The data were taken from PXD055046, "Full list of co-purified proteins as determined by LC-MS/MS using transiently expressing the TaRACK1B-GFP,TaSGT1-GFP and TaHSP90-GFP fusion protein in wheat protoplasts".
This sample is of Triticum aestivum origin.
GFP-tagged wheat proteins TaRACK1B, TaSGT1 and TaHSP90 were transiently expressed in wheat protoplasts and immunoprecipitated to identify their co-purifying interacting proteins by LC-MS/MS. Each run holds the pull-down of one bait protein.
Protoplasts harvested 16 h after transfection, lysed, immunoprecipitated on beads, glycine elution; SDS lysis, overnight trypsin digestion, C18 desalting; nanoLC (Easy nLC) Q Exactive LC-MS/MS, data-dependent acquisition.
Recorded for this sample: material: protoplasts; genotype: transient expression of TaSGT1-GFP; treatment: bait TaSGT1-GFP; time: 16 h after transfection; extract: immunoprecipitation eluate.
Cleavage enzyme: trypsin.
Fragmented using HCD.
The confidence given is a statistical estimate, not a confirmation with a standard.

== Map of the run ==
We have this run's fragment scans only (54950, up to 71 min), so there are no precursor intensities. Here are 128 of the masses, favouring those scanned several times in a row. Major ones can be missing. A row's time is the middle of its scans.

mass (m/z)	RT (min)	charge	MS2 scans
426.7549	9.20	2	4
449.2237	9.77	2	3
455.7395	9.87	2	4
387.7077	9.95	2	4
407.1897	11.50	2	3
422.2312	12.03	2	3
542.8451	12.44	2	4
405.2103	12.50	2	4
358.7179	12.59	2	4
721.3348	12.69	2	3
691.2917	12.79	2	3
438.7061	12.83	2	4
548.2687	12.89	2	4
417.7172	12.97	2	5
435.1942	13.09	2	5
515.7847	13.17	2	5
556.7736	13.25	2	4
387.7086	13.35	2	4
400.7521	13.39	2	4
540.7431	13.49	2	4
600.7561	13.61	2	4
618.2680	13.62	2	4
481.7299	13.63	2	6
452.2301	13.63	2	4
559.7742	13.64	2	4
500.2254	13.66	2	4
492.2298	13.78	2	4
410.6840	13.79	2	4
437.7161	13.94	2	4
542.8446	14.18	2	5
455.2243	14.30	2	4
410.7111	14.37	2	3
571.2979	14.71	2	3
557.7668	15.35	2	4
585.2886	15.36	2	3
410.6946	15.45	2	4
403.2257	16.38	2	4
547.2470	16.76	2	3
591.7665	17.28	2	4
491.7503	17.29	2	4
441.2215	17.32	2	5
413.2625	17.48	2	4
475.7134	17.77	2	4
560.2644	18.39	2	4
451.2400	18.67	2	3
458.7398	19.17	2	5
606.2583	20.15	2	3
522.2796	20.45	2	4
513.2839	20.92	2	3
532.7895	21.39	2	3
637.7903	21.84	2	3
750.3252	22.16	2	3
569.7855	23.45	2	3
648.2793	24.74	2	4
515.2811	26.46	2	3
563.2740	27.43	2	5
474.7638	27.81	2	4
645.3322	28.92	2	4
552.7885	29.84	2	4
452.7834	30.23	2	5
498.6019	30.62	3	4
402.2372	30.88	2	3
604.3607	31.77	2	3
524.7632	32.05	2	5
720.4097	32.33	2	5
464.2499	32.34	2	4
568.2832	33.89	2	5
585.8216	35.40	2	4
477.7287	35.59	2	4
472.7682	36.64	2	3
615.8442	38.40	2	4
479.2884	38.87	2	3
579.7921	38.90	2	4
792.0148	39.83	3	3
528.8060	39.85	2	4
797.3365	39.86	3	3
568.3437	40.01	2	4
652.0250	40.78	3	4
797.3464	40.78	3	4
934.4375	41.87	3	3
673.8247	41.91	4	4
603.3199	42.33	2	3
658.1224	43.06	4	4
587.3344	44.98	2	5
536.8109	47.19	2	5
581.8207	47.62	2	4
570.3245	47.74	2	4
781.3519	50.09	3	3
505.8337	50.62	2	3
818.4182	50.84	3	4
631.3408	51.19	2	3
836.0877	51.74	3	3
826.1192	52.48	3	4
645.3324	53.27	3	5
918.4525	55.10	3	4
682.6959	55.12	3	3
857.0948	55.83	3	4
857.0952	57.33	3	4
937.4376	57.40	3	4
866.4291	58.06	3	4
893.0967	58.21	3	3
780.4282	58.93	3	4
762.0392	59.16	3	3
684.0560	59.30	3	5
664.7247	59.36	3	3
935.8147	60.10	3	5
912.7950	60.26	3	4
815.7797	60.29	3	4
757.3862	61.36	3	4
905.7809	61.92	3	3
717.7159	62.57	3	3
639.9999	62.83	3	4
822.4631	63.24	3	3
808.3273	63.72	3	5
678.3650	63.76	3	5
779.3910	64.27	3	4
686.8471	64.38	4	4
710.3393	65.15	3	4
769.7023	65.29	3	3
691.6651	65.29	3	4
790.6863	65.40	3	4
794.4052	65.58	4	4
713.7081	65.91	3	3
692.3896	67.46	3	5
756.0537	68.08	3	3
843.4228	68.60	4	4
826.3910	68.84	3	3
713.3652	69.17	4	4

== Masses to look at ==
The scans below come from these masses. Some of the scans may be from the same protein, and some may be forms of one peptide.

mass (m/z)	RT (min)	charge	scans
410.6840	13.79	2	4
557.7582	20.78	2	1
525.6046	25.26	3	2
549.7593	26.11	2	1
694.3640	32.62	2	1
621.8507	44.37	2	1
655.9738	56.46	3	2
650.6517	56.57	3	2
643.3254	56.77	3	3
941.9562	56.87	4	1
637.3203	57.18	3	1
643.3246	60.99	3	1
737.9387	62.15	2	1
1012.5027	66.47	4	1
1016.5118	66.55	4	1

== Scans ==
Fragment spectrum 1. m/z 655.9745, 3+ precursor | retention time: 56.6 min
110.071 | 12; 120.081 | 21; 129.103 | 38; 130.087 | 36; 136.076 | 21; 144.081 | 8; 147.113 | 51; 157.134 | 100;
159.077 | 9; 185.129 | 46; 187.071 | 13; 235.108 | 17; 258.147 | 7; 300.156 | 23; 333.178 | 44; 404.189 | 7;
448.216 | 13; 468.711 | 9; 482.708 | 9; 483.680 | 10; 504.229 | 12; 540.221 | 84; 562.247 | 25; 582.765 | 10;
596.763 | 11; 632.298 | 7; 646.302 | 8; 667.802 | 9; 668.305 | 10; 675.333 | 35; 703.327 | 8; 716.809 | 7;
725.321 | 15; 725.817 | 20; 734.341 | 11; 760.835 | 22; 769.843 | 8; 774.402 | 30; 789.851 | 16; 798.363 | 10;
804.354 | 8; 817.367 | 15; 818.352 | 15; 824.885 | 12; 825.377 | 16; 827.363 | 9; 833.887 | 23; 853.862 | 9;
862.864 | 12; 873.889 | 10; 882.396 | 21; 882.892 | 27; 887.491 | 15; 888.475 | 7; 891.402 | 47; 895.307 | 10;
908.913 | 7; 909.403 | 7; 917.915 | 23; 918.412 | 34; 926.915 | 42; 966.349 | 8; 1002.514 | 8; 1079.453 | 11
Possible sequences: {"LADAQNALEDIVLNDGEK plus a calcium ion in place of two protons (+37.947 Da), site not determined": "90%"}
Matched peaks: 147.113 [y1], 333.178 [y3], 562.247 [y5], 675.333 [y6], 774.402 [y7], 887.491 [y8], 1002.514 [y9], 734.341 [y13++], 798.363 [y14++], 833.887 [y15++], 891.402 [y16++], 926.915 [y17++], 185.129 [b2], 300.156 [b3], 129.103 [y1-H2O], 130.087 [y1-NH3], 258.147 [y2-H2O], 668.305 [y12-H2O++], 725.817 [y13-NH3++], 789.851 [y14-NH3++], 824.885 [y15-H2O++], 825.377 [y15-NH3++], 882.396 [y16-H2O++], 882.892 [y16-NH3++], 917.915 [y17-H2O++], 918.412 [y17-NH3++], 157.134 [a2], 159.077 [AD-CO internal], 187.071 [AD internal]

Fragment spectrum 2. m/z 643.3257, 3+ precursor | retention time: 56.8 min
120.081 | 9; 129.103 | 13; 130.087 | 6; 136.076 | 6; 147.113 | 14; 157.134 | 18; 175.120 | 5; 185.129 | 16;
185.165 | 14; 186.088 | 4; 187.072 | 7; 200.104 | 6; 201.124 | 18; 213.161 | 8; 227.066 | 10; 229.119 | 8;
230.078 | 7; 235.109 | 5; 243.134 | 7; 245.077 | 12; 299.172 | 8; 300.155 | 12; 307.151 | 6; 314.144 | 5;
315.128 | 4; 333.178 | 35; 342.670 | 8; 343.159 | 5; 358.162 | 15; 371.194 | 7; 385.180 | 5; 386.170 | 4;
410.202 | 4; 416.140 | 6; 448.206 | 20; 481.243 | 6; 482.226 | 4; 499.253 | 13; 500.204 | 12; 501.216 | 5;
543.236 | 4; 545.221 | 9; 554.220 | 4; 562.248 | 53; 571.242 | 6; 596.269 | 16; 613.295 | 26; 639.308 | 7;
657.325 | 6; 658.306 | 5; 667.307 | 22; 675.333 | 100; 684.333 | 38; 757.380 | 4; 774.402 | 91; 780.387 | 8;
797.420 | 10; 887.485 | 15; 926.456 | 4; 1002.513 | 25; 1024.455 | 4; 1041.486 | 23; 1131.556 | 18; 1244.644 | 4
Relative to scan 1, this peptide measures about 37.95 Da lighter. Shared peaks include that scan's b3, y1, y3, y5, y6, y7, y8 and y9.
Possible sequences: {"LADAQNALEDIVLNDGEK": "99%"}
Matched peaks: 147.113 [y1], 333.178 [y3], 448.206 [y4], 562.248 [y5], 675.333 [y6], 774.402 [y7], 887.485 [y8], 1002.513 [y9], 1131.556 [y10], 1244.644 [y11], 185.129 [b2], 300.155 [b3], 371.194 [b4], 499.253 [b5], 613.295 [b6], 684.333 [b7], 797.420 [b8], 926.456 [b9], 1041.486 [b10], 129.103 [y1-H2O], 130.087 [y1-NH3], 545.221 [y5-NH3], 657.325 [y6-H2O], 658.306 [y6-NH3], 757.380 [y7-NH3], 481.243 [b5-H2O], 482.226 [b5-NH3], 596.269 [b6-NH3], 667.307 [b7-NH3], 780.387 [b8-NH3], 1024.455 [b10-NH3], 157.134 [a2], 185.165 [IV-CO internal], 186.088 [NA internal], 187.072 [AD internal], 200.104 [AQ internal], 201.124 [DI-CO internal], 213.161 [IV internal], 227.066 [ED-H2O internal], 229.119 [DI internal], 230.078 [ND internal], 243.134 [LE internal], 245.077 [ED internal], 299.172 [NAL internal], 314.144 [AQN internal], 358.162 [LED internal], 386.170 [ADAQ internal], 416.140 [NDGE internal]

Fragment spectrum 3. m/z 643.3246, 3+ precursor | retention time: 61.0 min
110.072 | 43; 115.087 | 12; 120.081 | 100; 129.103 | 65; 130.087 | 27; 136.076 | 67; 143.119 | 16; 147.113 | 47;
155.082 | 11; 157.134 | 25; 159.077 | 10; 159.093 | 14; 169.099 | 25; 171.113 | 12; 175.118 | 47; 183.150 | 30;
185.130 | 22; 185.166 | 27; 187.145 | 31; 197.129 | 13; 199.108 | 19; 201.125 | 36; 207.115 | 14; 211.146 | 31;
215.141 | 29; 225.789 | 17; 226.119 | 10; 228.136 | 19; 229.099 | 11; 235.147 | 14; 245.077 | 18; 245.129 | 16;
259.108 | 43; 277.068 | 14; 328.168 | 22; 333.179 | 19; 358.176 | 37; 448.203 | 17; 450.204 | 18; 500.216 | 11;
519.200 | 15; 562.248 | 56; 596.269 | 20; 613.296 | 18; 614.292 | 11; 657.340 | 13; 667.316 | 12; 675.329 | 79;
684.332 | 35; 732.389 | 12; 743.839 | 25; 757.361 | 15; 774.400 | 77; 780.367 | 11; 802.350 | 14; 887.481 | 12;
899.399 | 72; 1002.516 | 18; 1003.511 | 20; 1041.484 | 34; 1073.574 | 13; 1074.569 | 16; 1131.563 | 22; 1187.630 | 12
Same precursor as scan 2, but 4 min later. The peaks in common include that scan's y3, y4, y5, y6, y7, y8, y9 and y10.
Possible sequences: {"LADAQNALEDIVLNDGEK": "99%"}
Matched peaks: 147.113 [y1], 333.179 [y3], 448.203 [y4], 562.248 [y5], 675.329 [y6], 774.400 [y7], 887.481 [y8], 1002.516 [y9], 1131.563 [y10], 185.130 [b2], 613.296 [b6], 684.332 [b7], 1041.484 [b10], 129.103 [y1-H2O], 130.087 [y1-NH3], 757.361 [y7-NH3], 596.269 [b6-NH3], 667.316 [b7-NH3], 157.134 [a2], 1003.511 [y9 M+1]

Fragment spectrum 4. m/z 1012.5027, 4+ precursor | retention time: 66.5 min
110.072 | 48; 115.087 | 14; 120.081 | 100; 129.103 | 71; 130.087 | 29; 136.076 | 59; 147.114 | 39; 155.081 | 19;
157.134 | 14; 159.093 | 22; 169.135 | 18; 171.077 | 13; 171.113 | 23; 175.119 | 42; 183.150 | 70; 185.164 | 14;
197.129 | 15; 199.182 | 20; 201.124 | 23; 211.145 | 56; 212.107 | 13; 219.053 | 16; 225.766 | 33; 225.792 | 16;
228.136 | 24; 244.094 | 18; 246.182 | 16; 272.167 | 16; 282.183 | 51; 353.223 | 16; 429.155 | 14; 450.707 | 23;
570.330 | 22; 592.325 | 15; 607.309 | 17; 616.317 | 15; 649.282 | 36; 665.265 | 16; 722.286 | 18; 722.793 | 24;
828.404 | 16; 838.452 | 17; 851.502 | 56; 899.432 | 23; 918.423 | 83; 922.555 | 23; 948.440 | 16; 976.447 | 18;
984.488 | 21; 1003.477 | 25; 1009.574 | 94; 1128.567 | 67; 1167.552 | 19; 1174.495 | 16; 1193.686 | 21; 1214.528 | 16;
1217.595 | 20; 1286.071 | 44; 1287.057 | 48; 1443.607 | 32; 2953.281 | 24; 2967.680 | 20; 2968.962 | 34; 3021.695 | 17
Possible sequences: {"KFEEDPTAPLPSADDDAKEEMAANPLAAISAPIAFYIK": "90%"}
Matched peaks: 147.114 [y1], 570.330 [y4], 851.502 [y7], 922.555 [y8], 1009.574 [y9], 1193.686 [y11], 649.282 [b5], 918.423 [b8], 1128.567 [b10], 1287.057 [b24++], 129.103 [y1-H2O], 130.087 [y1-NH3], 450.707 [b8-H2O++], 282.183 [APL internal], 120.081 [immonium F], 136.076 [immonium Y]

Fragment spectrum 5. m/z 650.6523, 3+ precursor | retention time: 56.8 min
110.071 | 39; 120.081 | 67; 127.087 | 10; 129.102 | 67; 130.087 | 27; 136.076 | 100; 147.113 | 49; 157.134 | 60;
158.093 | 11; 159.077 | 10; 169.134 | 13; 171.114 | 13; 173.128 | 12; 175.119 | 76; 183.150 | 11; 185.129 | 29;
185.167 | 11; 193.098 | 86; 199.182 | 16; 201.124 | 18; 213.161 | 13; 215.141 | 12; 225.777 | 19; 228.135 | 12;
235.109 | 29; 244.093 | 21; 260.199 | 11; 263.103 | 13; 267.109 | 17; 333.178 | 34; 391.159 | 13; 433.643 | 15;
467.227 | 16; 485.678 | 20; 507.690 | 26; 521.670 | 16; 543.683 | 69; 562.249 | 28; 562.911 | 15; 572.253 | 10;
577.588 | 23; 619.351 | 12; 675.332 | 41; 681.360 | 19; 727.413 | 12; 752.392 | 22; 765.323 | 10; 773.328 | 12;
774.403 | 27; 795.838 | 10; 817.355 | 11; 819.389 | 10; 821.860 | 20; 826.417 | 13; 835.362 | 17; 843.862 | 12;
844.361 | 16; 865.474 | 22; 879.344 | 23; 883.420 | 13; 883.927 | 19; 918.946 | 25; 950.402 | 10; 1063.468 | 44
Compared with scan 2, the neutral mass is about 21.98 Da heavier. Recurring here: scan 2's b2, y1, y3, y5, y6 and y7. Shifted by that mass: scan 2's b10 to 1063.468.
Possible sequences: {"LADAQNALEDIVLNDGEK with a sodium ion in place of a proton (+21.982 Da); the site is not settled": "90%"}
Matched peaks: 147.113 [y1], 333.178 [y3], 562.249 [y5], 675.332 [y6], 774.403 [y7], 883.420 [y16++], 918.946 [y17++], 185.129 [b2], 1063.468 [b10], 129.102 [y1-H2O], 130.087 [y1-NH3], 157.134 [a2], 883.927 [y16++ M+1]

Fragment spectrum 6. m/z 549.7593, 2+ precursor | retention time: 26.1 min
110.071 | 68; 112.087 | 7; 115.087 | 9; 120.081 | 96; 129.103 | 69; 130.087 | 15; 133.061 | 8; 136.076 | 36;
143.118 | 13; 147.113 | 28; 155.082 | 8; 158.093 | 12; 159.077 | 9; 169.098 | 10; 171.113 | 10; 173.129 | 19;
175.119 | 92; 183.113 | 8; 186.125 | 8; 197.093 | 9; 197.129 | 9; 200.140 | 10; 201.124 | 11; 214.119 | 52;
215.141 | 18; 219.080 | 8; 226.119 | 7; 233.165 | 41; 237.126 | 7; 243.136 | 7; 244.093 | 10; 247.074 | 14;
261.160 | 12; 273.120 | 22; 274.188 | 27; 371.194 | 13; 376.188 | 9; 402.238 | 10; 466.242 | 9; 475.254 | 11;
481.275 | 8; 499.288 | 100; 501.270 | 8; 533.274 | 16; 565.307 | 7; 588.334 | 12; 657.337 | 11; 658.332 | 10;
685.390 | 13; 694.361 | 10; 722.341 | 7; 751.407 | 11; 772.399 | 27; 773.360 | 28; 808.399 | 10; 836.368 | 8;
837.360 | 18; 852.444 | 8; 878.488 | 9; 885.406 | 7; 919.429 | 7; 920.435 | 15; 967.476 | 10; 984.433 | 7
Possible sequences: {"MDTYLEQAK": "90%"}
Matched peaks: 147.113 [y1], 475.254 [y4], 588.334 [y5], 751.407 [y6], 852.444 [y7], 967.476 [y8], 247.074 [b2], 129.103 [y1-H2O], 130.087 [y1-NH3], 200.140 [y2-H2O], 201.124 [y2-NH3], 219.080 [a2], 136.076 [immonium Y]

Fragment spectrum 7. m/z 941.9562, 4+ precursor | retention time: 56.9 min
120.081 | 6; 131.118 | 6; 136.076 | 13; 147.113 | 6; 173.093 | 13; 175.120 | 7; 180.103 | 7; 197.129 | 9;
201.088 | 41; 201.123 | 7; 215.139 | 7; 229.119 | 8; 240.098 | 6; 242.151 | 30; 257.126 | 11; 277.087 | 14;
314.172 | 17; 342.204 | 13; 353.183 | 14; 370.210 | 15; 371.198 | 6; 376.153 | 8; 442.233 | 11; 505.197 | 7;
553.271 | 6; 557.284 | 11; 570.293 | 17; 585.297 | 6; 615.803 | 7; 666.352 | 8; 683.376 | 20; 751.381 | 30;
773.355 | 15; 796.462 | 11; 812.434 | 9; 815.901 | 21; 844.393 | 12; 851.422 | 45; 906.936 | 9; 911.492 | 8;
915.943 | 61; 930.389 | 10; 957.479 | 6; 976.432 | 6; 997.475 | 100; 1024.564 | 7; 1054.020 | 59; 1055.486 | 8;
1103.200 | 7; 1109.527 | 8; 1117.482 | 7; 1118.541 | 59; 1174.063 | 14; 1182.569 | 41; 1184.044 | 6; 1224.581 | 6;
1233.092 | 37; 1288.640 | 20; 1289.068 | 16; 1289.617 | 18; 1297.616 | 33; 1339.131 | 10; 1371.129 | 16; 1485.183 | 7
Possible sequences: {"AELQQLLDLM(+15.99)ETQELYEAEGRPYALASETSHGR": "99%"}
Matched peaks: 175.120 [y1], 557.284 [y5], 773.355 [y7], 844.393 [y8], 957.479 [y9], 1288.640 [y12], 751.381 [y14++], 815.901 [y15++], 851.422 [y16++], 915.943 [y17++], 997.475 [y18++], 1054.020 [y19++], 1118.541 [y20++], 1182.569 [y21++], 1233.092 [y22++], 1297.616 [y23++], 1371.129 [y24++], 1485.183 [y26++], 201.088 [b2], 314.172 [b3], 442.233 [b4], 570.293 [b5], 683.376 [b6], 796.462 [b7], 911.492 [b8], 1024.564 [b9], 906.936 [y17-H2O++], 1109.527 [y20-H2O++], 1174.063 [y21-NH3++], 1224.581 [y22-NH3++], 1339.131 [y24-CH4SO++], 666.352 [b6-NH3], 173.093 [a2], 201.123 [LD-CO internal], 229.119 [LD internal], 242.151 [LQ internal], 257.126 [QQ internal], 277.087 [M(+15.99)E internal], 342.204 [LLD internal], 370.210 [LQQ internal], 376.153 [DLM(+15.99) internal], 505.197 [DLM(+15.99)E internal], 136.076 [immonium Y]

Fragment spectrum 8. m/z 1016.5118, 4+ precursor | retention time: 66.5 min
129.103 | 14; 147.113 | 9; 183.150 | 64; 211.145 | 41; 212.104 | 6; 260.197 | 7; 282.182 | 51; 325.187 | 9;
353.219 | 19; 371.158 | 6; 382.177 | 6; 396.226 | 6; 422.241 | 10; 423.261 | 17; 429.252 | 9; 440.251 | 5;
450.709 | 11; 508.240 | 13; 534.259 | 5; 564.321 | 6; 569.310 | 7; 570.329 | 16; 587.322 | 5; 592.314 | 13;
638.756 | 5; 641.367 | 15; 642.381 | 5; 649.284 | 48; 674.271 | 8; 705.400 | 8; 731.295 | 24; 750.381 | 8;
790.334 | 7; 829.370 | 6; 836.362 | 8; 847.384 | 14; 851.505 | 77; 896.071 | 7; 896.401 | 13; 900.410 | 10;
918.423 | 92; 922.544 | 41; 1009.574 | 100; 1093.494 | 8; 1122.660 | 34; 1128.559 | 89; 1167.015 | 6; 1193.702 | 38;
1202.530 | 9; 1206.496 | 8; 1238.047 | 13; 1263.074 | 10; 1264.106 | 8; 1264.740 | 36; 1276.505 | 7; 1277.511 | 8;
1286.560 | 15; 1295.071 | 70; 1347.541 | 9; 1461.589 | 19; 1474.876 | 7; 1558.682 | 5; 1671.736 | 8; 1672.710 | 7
Compared with scan 4, this peptide measures about 16.04 Da heavier. The peaks in common include that scan's b8, b10, y1, y4, y7, y8, y9 and y11. Shifted by that mass, divided by the ion's charge: scan 4's b24++ to 1295.071.
Possible sequences: {"KFEEDPTAPLPSADDDAKEEM(+15.99)AANPLAAISAPIAFYIK": "90%"}
Matched peaks: 147.113 [y1], 260.197 [y2], 423.261 [y3], 570.329 [y4], 641.367 [y5], 851.505 [y7], 922.544 [y8], 1009.574 [y9], 1122.660 [y10], 1193.702 [y11], 1264.740 [y12], 1474.876 [y14], 534.259 [b4], 649.284 [b5], 847.384 [b7], 918.423 [b8], 508.240 [b9++], 1128.559 [b10], 900.410 [b17++], 1093.494 [b20++], 1167.015 [b21++], 1202.530 [b22++], 1238.047 [b23++], 1295.071 [b24++], 896.071 [b25+++], 129.103 [y1-H2O], 829.370 [b7-H2O], 450.709 [b8-H2O++], 1286.560 [b24-NH3++], 183.150 [PL-CO internal], 211.145 [PL internal], 212.104 [NP internal], 282.182 [APL internal], 325.187 [NPL internal], 353.219 [PLAA internal], 371.158 [PSAD internal], 382.177 [AFY internal], 396.226 [ANPL internal], 429.252 [PIAF internal], 592.314 [PIAFY internal], 705.400 [PIAFYI internal], 896.401 [b25+++ M+1]

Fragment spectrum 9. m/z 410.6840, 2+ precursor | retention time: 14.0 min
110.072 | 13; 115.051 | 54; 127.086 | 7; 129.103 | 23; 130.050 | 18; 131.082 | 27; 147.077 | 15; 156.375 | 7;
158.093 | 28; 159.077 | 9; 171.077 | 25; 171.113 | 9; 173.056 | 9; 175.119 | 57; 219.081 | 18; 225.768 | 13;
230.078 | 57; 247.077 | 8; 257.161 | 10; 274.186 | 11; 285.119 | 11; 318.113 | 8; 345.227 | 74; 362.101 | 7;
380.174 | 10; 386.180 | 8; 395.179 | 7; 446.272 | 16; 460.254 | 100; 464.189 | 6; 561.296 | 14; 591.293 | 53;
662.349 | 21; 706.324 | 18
Possible sequences: {"GGDMDAVR": "95%"}
Matched peaks: 175.119 [y1], 274.186 [y2], 345.227 [y3], 460.254 [y4], 591.293 [y5], 706.324 [y6], 115.051 [b2], 230.078 [b3], 158.093 [y1-NH3], 257.161 [y2-NH3], 171.113 [AV internal], 173.056 [GD internal], 219.081 [DM-CO internal], 247.077 [DM internal], 318.113 [MDA internal], 362.101 [DMD internal]

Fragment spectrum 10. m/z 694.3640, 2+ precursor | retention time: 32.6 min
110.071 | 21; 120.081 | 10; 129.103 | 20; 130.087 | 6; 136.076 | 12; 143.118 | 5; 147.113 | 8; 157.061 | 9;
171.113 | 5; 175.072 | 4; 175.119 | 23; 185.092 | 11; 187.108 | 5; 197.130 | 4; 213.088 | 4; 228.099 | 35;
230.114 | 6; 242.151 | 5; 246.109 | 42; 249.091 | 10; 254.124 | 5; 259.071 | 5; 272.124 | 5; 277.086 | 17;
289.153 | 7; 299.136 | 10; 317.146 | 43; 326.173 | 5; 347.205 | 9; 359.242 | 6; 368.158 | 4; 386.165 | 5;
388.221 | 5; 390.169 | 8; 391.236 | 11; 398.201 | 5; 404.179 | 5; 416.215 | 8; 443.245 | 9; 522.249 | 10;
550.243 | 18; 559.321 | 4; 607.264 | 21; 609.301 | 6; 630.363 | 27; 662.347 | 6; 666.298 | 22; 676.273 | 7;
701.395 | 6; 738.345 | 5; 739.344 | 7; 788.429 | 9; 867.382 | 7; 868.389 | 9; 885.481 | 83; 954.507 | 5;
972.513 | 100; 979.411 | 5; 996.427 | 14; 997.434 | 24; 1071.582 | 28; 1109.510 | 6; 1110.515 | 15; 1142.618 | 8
Possible sequences: {"SSAAVSPSAAAEALR": "99%"}
Matched peaks: 175.119 [y1], 359.242 [y3], 559.321 [y5], 630.363 [y6], 701.395 [y7], 788.429 [y8], 885.481 [y9], 443.245 [y9++], 972.513 [y10], 1071.582 [y11], 1142.618 [y12], 175.072 [b2], 246.109 [b3], 317.146 [b4], 416.215 [b5], 954.507 [y10-H2O], 157.061 [b2-H2O], 228.099 [b3-H2O], 299.136 [b4-H2O], 398.201 [b5-H2O], 289.153 [a4], 388.221 [a5], 143.118 [AV-CO internal], 171.113 [AV internal], 185.092 [SP internal], 187.108 [VS internal], 230.114 [SAA internal], 242.151 [AAV internal], 272.124 [SPS internal]
Likely also present: M(+15.99)EIEEEFDATR, 2+, precursor 693.30. Ions: 277.086 [b2], 347.205 [y3], 390.169 [b3], 609.301 [y5], 738.345 [y6], 867.382 [y7], 996.427 [y8], 1109.510 [y9]

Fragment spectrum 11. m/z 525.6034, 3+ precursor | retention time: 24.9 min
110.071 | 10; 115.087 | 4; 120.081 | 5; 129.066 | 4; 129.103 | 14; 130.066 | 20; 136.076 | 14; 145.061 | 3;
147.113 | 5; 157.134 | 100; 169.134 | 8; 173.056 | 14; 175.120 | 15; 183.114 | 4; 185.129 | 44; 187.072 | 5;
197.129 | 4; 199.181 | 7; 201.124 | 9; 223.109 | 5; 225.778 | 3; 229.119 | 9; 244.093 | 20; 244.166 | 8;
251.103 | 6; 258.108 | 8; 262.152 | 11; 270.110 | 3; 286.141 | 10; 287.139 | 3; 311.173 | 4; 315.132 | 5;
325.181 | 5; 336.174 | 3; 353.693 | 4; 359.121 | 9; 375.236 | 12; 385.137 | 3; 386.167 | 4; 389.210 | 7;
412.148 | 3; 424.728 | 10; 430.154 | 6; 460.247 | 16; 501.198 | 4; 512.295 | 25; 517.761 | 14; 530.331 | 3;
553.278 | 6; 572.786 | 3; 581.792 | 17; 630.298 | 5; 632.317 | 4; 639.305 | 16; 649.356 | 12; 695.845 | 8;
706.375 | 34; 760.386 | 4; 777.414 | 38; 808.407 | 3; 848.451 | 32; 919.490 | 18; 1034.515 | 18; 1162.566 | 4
Possible sequences: {"ALLDGADAAAGHHLSR": "99%"}
Matched peaks: 175.120 [y1], 262.152 [y2], 375.236 [y3], 512.295 [y4], 649.356 [y5], 325.181 [y5++], 706.375 [y6], 353.693 [y6++], 777.414 [y7], 389.210 [y7++], 848.451 [y8], 424.728 [y8++], 919.490 [y9], 460.247 [y9++], 1034.515 [y10], 517.761 [y10++], 553.278 [y11++], 1162.566 [y12], 581.792 [y12++], 639.305 [y13++], 695.845 [y14++], 185.129 [b2], 760.386 [y7-NH3], 572.786 [y12-H2O++], 630.298 [y13-H2O++], 157.134 [a2], 129.066 [GA internal], 145.061 [DG-CO internal], 173.056 [DG internal], 183.114 [LS-H2O internal], 187.072 [AD internal], 201.124 [LS internal], 229.119 [LD internal], 244.093 [DGA internal], 258.108 [ADA internal], 286.141 [LDG internal], 315.132 [GADA internal], 359.121 [DGAD internal], 110.071 [immonium H]

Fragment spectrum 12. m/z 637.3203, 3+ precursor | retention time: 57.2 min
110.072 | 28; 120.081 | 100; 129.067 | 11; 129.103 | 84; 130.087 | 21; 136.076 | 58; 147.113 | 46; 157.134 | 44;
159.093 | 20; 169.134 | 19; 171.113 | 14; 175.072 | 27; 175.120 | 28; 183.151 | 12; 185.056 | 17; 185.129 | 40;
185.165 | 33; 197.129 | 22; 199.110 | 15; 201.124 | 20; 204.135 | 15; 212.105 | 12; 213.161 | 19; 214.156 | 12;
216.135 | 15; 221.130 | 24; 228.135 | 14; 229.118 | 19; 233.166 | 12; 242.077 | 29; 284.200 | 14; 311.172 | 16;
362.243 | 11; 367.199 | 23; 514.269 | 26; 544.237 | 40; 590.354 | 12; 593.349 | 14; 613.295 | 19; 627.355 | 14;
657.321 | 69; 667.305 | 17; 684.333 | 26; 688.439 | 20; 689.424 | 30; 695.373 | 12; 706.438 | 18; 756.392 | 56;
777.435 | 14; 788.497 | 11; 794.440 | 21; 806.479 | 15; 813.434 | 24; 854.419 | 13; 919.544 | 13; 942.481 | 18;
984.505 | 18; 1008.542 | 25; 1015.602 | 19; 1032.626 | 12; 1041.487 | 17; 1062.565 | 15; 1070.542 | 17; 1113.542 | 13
Against scan 3, the neutral mass is about 18.01 Da lighter. Recurring here: scan 3's b2, b6, b7, b10 and y1. Moved by the same mass: that scan's y5 to 544.237, y6 to 657.321, y7 to 756.392, y9 to 984.505, y10 to 1113.542.
Possible sequences: {"LADAQNALEDIVLND(-18.01)GEK": "60%", "LADAQNALEDIVLNDGE(-18.01)K": "25%"}
Matched peaks (first sequence): 147.113 [y1], 544.237 [y5], 657.321 [y6], 756.392 [y7], 984.505 [y9], 1113.542 [y10], 185.129 [b2], 613.295 [b6], 684.333 [b7], 1041.487 [b10], 129.103 [y1-H2O], 130.087 [y1-NH3], 854.419 [y16-H2O++], 667.305 [b7-NH3], 157.134 [a2]

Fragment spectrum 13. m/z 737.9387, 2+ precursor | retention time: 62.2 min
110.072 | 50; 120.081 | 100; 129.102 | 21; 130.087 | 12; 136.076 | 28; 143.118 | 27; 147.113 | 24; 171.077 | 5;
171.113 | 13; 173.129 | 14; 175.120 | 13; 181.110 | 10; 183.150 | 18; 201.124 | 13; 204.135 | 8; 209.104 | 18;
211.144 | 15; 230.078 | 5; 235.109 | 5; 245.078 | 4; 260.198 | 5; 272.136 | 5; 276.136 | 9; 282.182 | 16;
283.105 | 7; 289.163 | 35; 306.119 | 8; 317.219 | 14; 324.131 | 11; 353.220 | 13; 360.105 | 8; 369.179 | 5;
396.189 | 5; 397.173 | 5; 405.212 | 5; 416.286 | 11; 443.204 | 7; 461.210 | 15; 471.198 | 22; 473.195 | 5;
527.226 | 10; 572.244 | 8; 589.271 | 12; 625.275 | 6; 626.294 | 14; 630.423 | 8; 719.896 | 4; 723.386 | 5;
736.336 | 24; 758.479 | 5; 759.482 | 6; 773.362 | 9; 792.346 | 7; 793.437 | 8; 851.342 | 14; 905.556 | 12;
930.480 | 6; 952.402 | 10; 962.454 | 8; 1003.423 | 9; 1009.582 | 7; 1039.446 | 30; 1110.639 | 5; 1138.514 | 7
Against scan 8, this peptide measures about 2588.16 Da lighter. Recurring here: scan 8's y1, y2 and y9.
Possible sequences: {"PLAAISAPIAFYIK": "99%"}
Matched peaks: 147.113 [y1], 260.198 [y2], 1009.582 [y9], 211.144 [b2], 282.182 [b3], 353.220 [b4], 905.556 [b10], 129.102 [y1-H2O], 130.087 [y1-NH3], 183.150 [a2], 120.081 [immonium F], 136.076 [immonium Y]

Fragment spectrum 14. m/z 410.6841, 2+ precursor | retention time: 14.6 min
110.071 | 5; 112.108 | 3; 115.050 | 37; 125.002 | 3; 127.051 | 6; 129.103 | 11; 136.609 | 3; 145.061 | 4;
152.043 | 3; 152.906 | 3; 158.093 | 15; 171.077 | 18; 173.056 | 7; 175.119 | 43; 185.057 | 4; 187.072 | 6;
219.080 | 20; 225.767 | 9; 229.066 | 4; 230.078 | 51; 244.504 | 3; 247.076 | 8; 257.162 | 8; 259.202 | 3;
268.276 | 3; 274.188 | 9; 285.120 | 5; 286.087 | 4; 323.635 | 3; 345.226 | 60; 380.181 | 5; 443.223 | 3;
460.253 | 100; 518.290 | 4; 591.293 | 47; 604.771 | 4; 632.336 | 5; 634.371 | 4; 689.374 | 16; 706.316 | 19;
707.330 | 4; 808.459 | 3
Same precursor as scan 9. The peaks in common include scan 9's b2, b3, y1, y2, y3, y4, y5 and y6.
Possible sequences: {"GGDMDAVR": "95%"}
Matched peaks: 175.119 [y1], 274.188 [y2], 345.226 [y3], 460.253 [y4], 591.293 [y5], 706.316 [y6], 115.050 [b2], 230.078 [b3], 158.093 [y1-NH3], 257.162 [y2-NH3], 443.223 [y4-NH3], 145.061 [GD-CO internal], 173.056 [GD internal], 187.072 [DA internal], 219.080 [DM-CO internal], 247.076 [DM internal]

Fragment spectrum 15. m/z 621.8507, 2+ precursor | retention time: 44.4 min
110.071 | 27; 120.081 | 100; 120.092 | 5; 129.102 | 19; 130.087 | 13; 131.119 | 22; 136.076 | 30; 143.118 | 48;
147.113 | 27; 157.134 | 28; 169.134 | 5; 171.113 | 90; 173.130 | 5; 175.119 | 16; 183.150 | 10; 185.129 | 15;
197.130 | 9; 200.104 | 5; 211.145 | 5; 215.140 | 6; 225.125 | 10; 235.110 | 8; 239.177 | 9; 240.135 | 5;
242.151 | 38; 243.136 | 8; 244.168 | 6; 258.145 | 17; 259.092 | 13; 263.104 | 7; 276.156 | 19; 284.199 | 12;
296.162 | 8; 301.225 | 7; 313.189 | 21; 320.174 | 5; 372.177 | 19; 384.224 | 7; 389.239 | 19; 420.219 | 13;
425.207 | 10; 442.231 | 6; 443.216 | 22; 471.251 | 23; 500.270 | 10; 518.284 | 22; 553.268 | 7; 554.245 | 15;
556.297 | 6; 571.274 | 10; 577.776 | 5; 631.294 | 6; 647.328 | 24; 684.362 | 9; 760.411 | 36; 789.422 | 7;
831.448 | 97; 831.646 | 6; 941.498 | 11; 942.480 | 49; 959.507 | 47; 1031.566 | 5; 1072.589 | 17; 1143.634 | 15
Possible sequences: {"VAIQALQ(+0.98)EIEK": "99%"}
Matched peaks: 147.113 [y1], 276.156 [y2], 389.239 [y3], 518.284 [y4], 647.328 [y5], 760.411 [y6], 831.448 [y7], 959.507 [y8], 1072.589 [y9], 1143.634 [y10], 171.113 [b2], 284.199 [b3], 129.102 [y1-H2O], 130.087 [y1-NH3], 258.145 [y2-H2O], 500.270 [y4-H2O], 941.498 [y8-H2O], 942.480 [y8-NH3], 471.251 [y8-H2O++], 143.118 [a2], 157.134 [AI-CO internal], 185.129 [AI internal], 200.104 [QA internal], 215.140 [LQ(+0.98)-CO internal], 242.151 [IQ internal], 243.136 [LQ(+0.98) internal], 259.092 [Q(+0.98)E internal], 313.189 [AIQ internal], 372.177 [LQ(+0.98)E internal], 384.224 [AIQA internal], 442.231 [QALQ(+0.98) internal], 443.216 [ALQ(+0.98)E internal]

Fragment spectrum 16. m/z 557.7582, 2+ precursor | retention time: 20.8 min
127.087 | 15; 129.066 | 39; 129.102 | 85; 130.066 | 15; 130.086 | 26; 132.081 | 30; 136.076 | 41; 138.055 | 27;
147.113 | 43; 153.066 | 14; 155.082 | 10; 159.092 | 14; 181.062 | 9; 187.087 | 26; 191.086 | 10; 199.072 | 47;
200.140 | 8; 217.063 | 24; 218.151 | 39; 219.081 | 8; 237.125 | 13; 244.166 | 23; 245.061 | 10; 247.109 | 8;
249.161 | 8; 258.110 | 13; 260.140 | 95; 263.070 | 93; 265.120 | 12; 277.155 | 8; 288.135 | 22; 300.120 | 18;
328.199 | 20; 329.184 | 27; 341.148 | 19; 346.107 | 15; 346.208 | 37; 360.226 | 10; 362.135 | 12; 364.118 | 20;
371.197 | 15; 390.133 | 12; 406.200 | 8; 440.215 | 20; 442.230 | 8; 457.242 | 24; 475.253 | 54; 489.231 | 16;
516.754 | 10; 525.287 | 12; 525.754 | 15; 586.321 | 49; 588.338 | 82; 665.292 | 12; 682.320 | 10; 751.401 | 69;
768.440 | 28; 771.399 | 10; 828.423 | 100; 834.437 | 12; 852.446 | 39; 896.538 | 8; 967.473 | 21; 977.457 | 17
Against scan 6, the neutral mass is about 16.00 Da heavier. Shared peaks include scan 6's y1, y4, y5, y6, y7 and y8. Moved by the same mass: scan 6's b2 to 263.070.
Possible sequences: {"M(+15.99)DTYLEQAK": "99%"}
Matched peaks: 147.113 [y1], 218.151 [y2], 346.208 [y3], 475.253 [y4], 588.338 [y5], 751.401 [y6], 852.446 [y7], 967.473 [y8], 263.070 [b2], 364.118 [b3], 129.102 [y1-H2O], 130.086 [y1-NH3], 200.140 [y2-H2O], 328.199 [y3-H2O], 329.184 [y3-NH3], 457.242 [y4-H2O], 834.437 [y7-H2O], 199.072 [b2-CH4SO], 245.061 [b2-H2O], 300.120 [b3-CH4SO], 346.107 [b3-H2O], 371.197 [LEQ internal], 406.200 [YLE internal], 442.230 [LEQA internal], 136.076 [immonium Y]

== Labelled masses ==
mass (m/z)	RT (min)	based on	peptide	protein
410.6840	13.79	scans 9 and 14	GGDMDAVR	VWFA domain-containing protein (A0A9R1GFT5)
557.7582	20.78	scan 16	M(+15.99)DTYLEQAK	VWFA domain-containing protein (A0A9R1GFT5)
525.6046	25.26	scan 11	ALLDGADAAAGHHLSR	a variant or close relative of NAD(+) diphosphatase (A0A9R1MFU5)
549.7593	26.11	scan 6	MDTYLEQAK	VWFA domain-containing protein (A0A9R1GFT5)
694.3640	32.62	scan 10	SSAAVSPSAAAEALR	NAD(+) diphosphatase (A0A9R1MFU5)
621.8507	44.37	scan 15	VAIQALQ(+0.98)EIEK	VWFA domain-containing protein (A0A9R1GFT5)
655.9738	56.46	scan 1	LADAQNALEDIVLNDGEK with a calcium ion in place of two protons (+37.947 Da) (unlocalised)	VWFA domain-containing protein (A0A9R1GFT5)
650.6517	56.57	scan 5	LADAQNALEDIVLNDGEK and a sodium ion in place of a proton (+21.982 Da), position not fixed by the fragments	VWFA domain-containing protein (A0A9R1GFT5)
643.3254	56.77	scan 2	LADAQNALEDIVLNDGEK	VWFA domain-containing protein (A0A9R1GFT5)
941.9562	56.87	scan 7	AELQQLLDLM(+15.99)ETQELYEAEGRPYALASETSHGR	VWFA domain-containing protein (A0A9R1GFT5)
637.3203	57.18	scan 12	LADAQNALEDIVLND(-18.01)GEK (site uncertain)	VWFA domain-containing protein (A0A9R1GFT5)
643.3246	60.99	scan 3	LADAQNALEDIVLNDGEK	VWFA domain-containing protein (A0A9R1GFT5)
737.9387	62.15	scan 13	PLAAISAPIAFYIK	VWFA domain-containing protein (A0A9R1GFT5)
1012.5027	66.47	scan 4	KFEEDPTAPLPSADDDAKEEMAANPLAAISAPIAFYIK	VWFA domain-containing protein (A0A9R1GFT5)
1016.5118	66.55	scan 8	KFEEDPTAPLPSADDDAKEEM(+15.99)AANPLAAISAPIAFYIK	VWFA domain-containing protein (A0A9R1GFT5)

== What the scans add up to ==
- Scans 1, 2, 3, 4, 5, 6, 7, 8, 9, 12, 13, 14, 15 and 16: 7 peptides of VWFA domain-containing protein (CFC21_055729, A0A9R1GFT5). These scans cover residues 383-400, 407-439, 446-453 and 460-517 of its 524 residues.
- Scans 10 and 11: 2 peptides of NAD(+) diphosphatase (CFC21_107273, A0A9R1MFU5) or of its close relatives.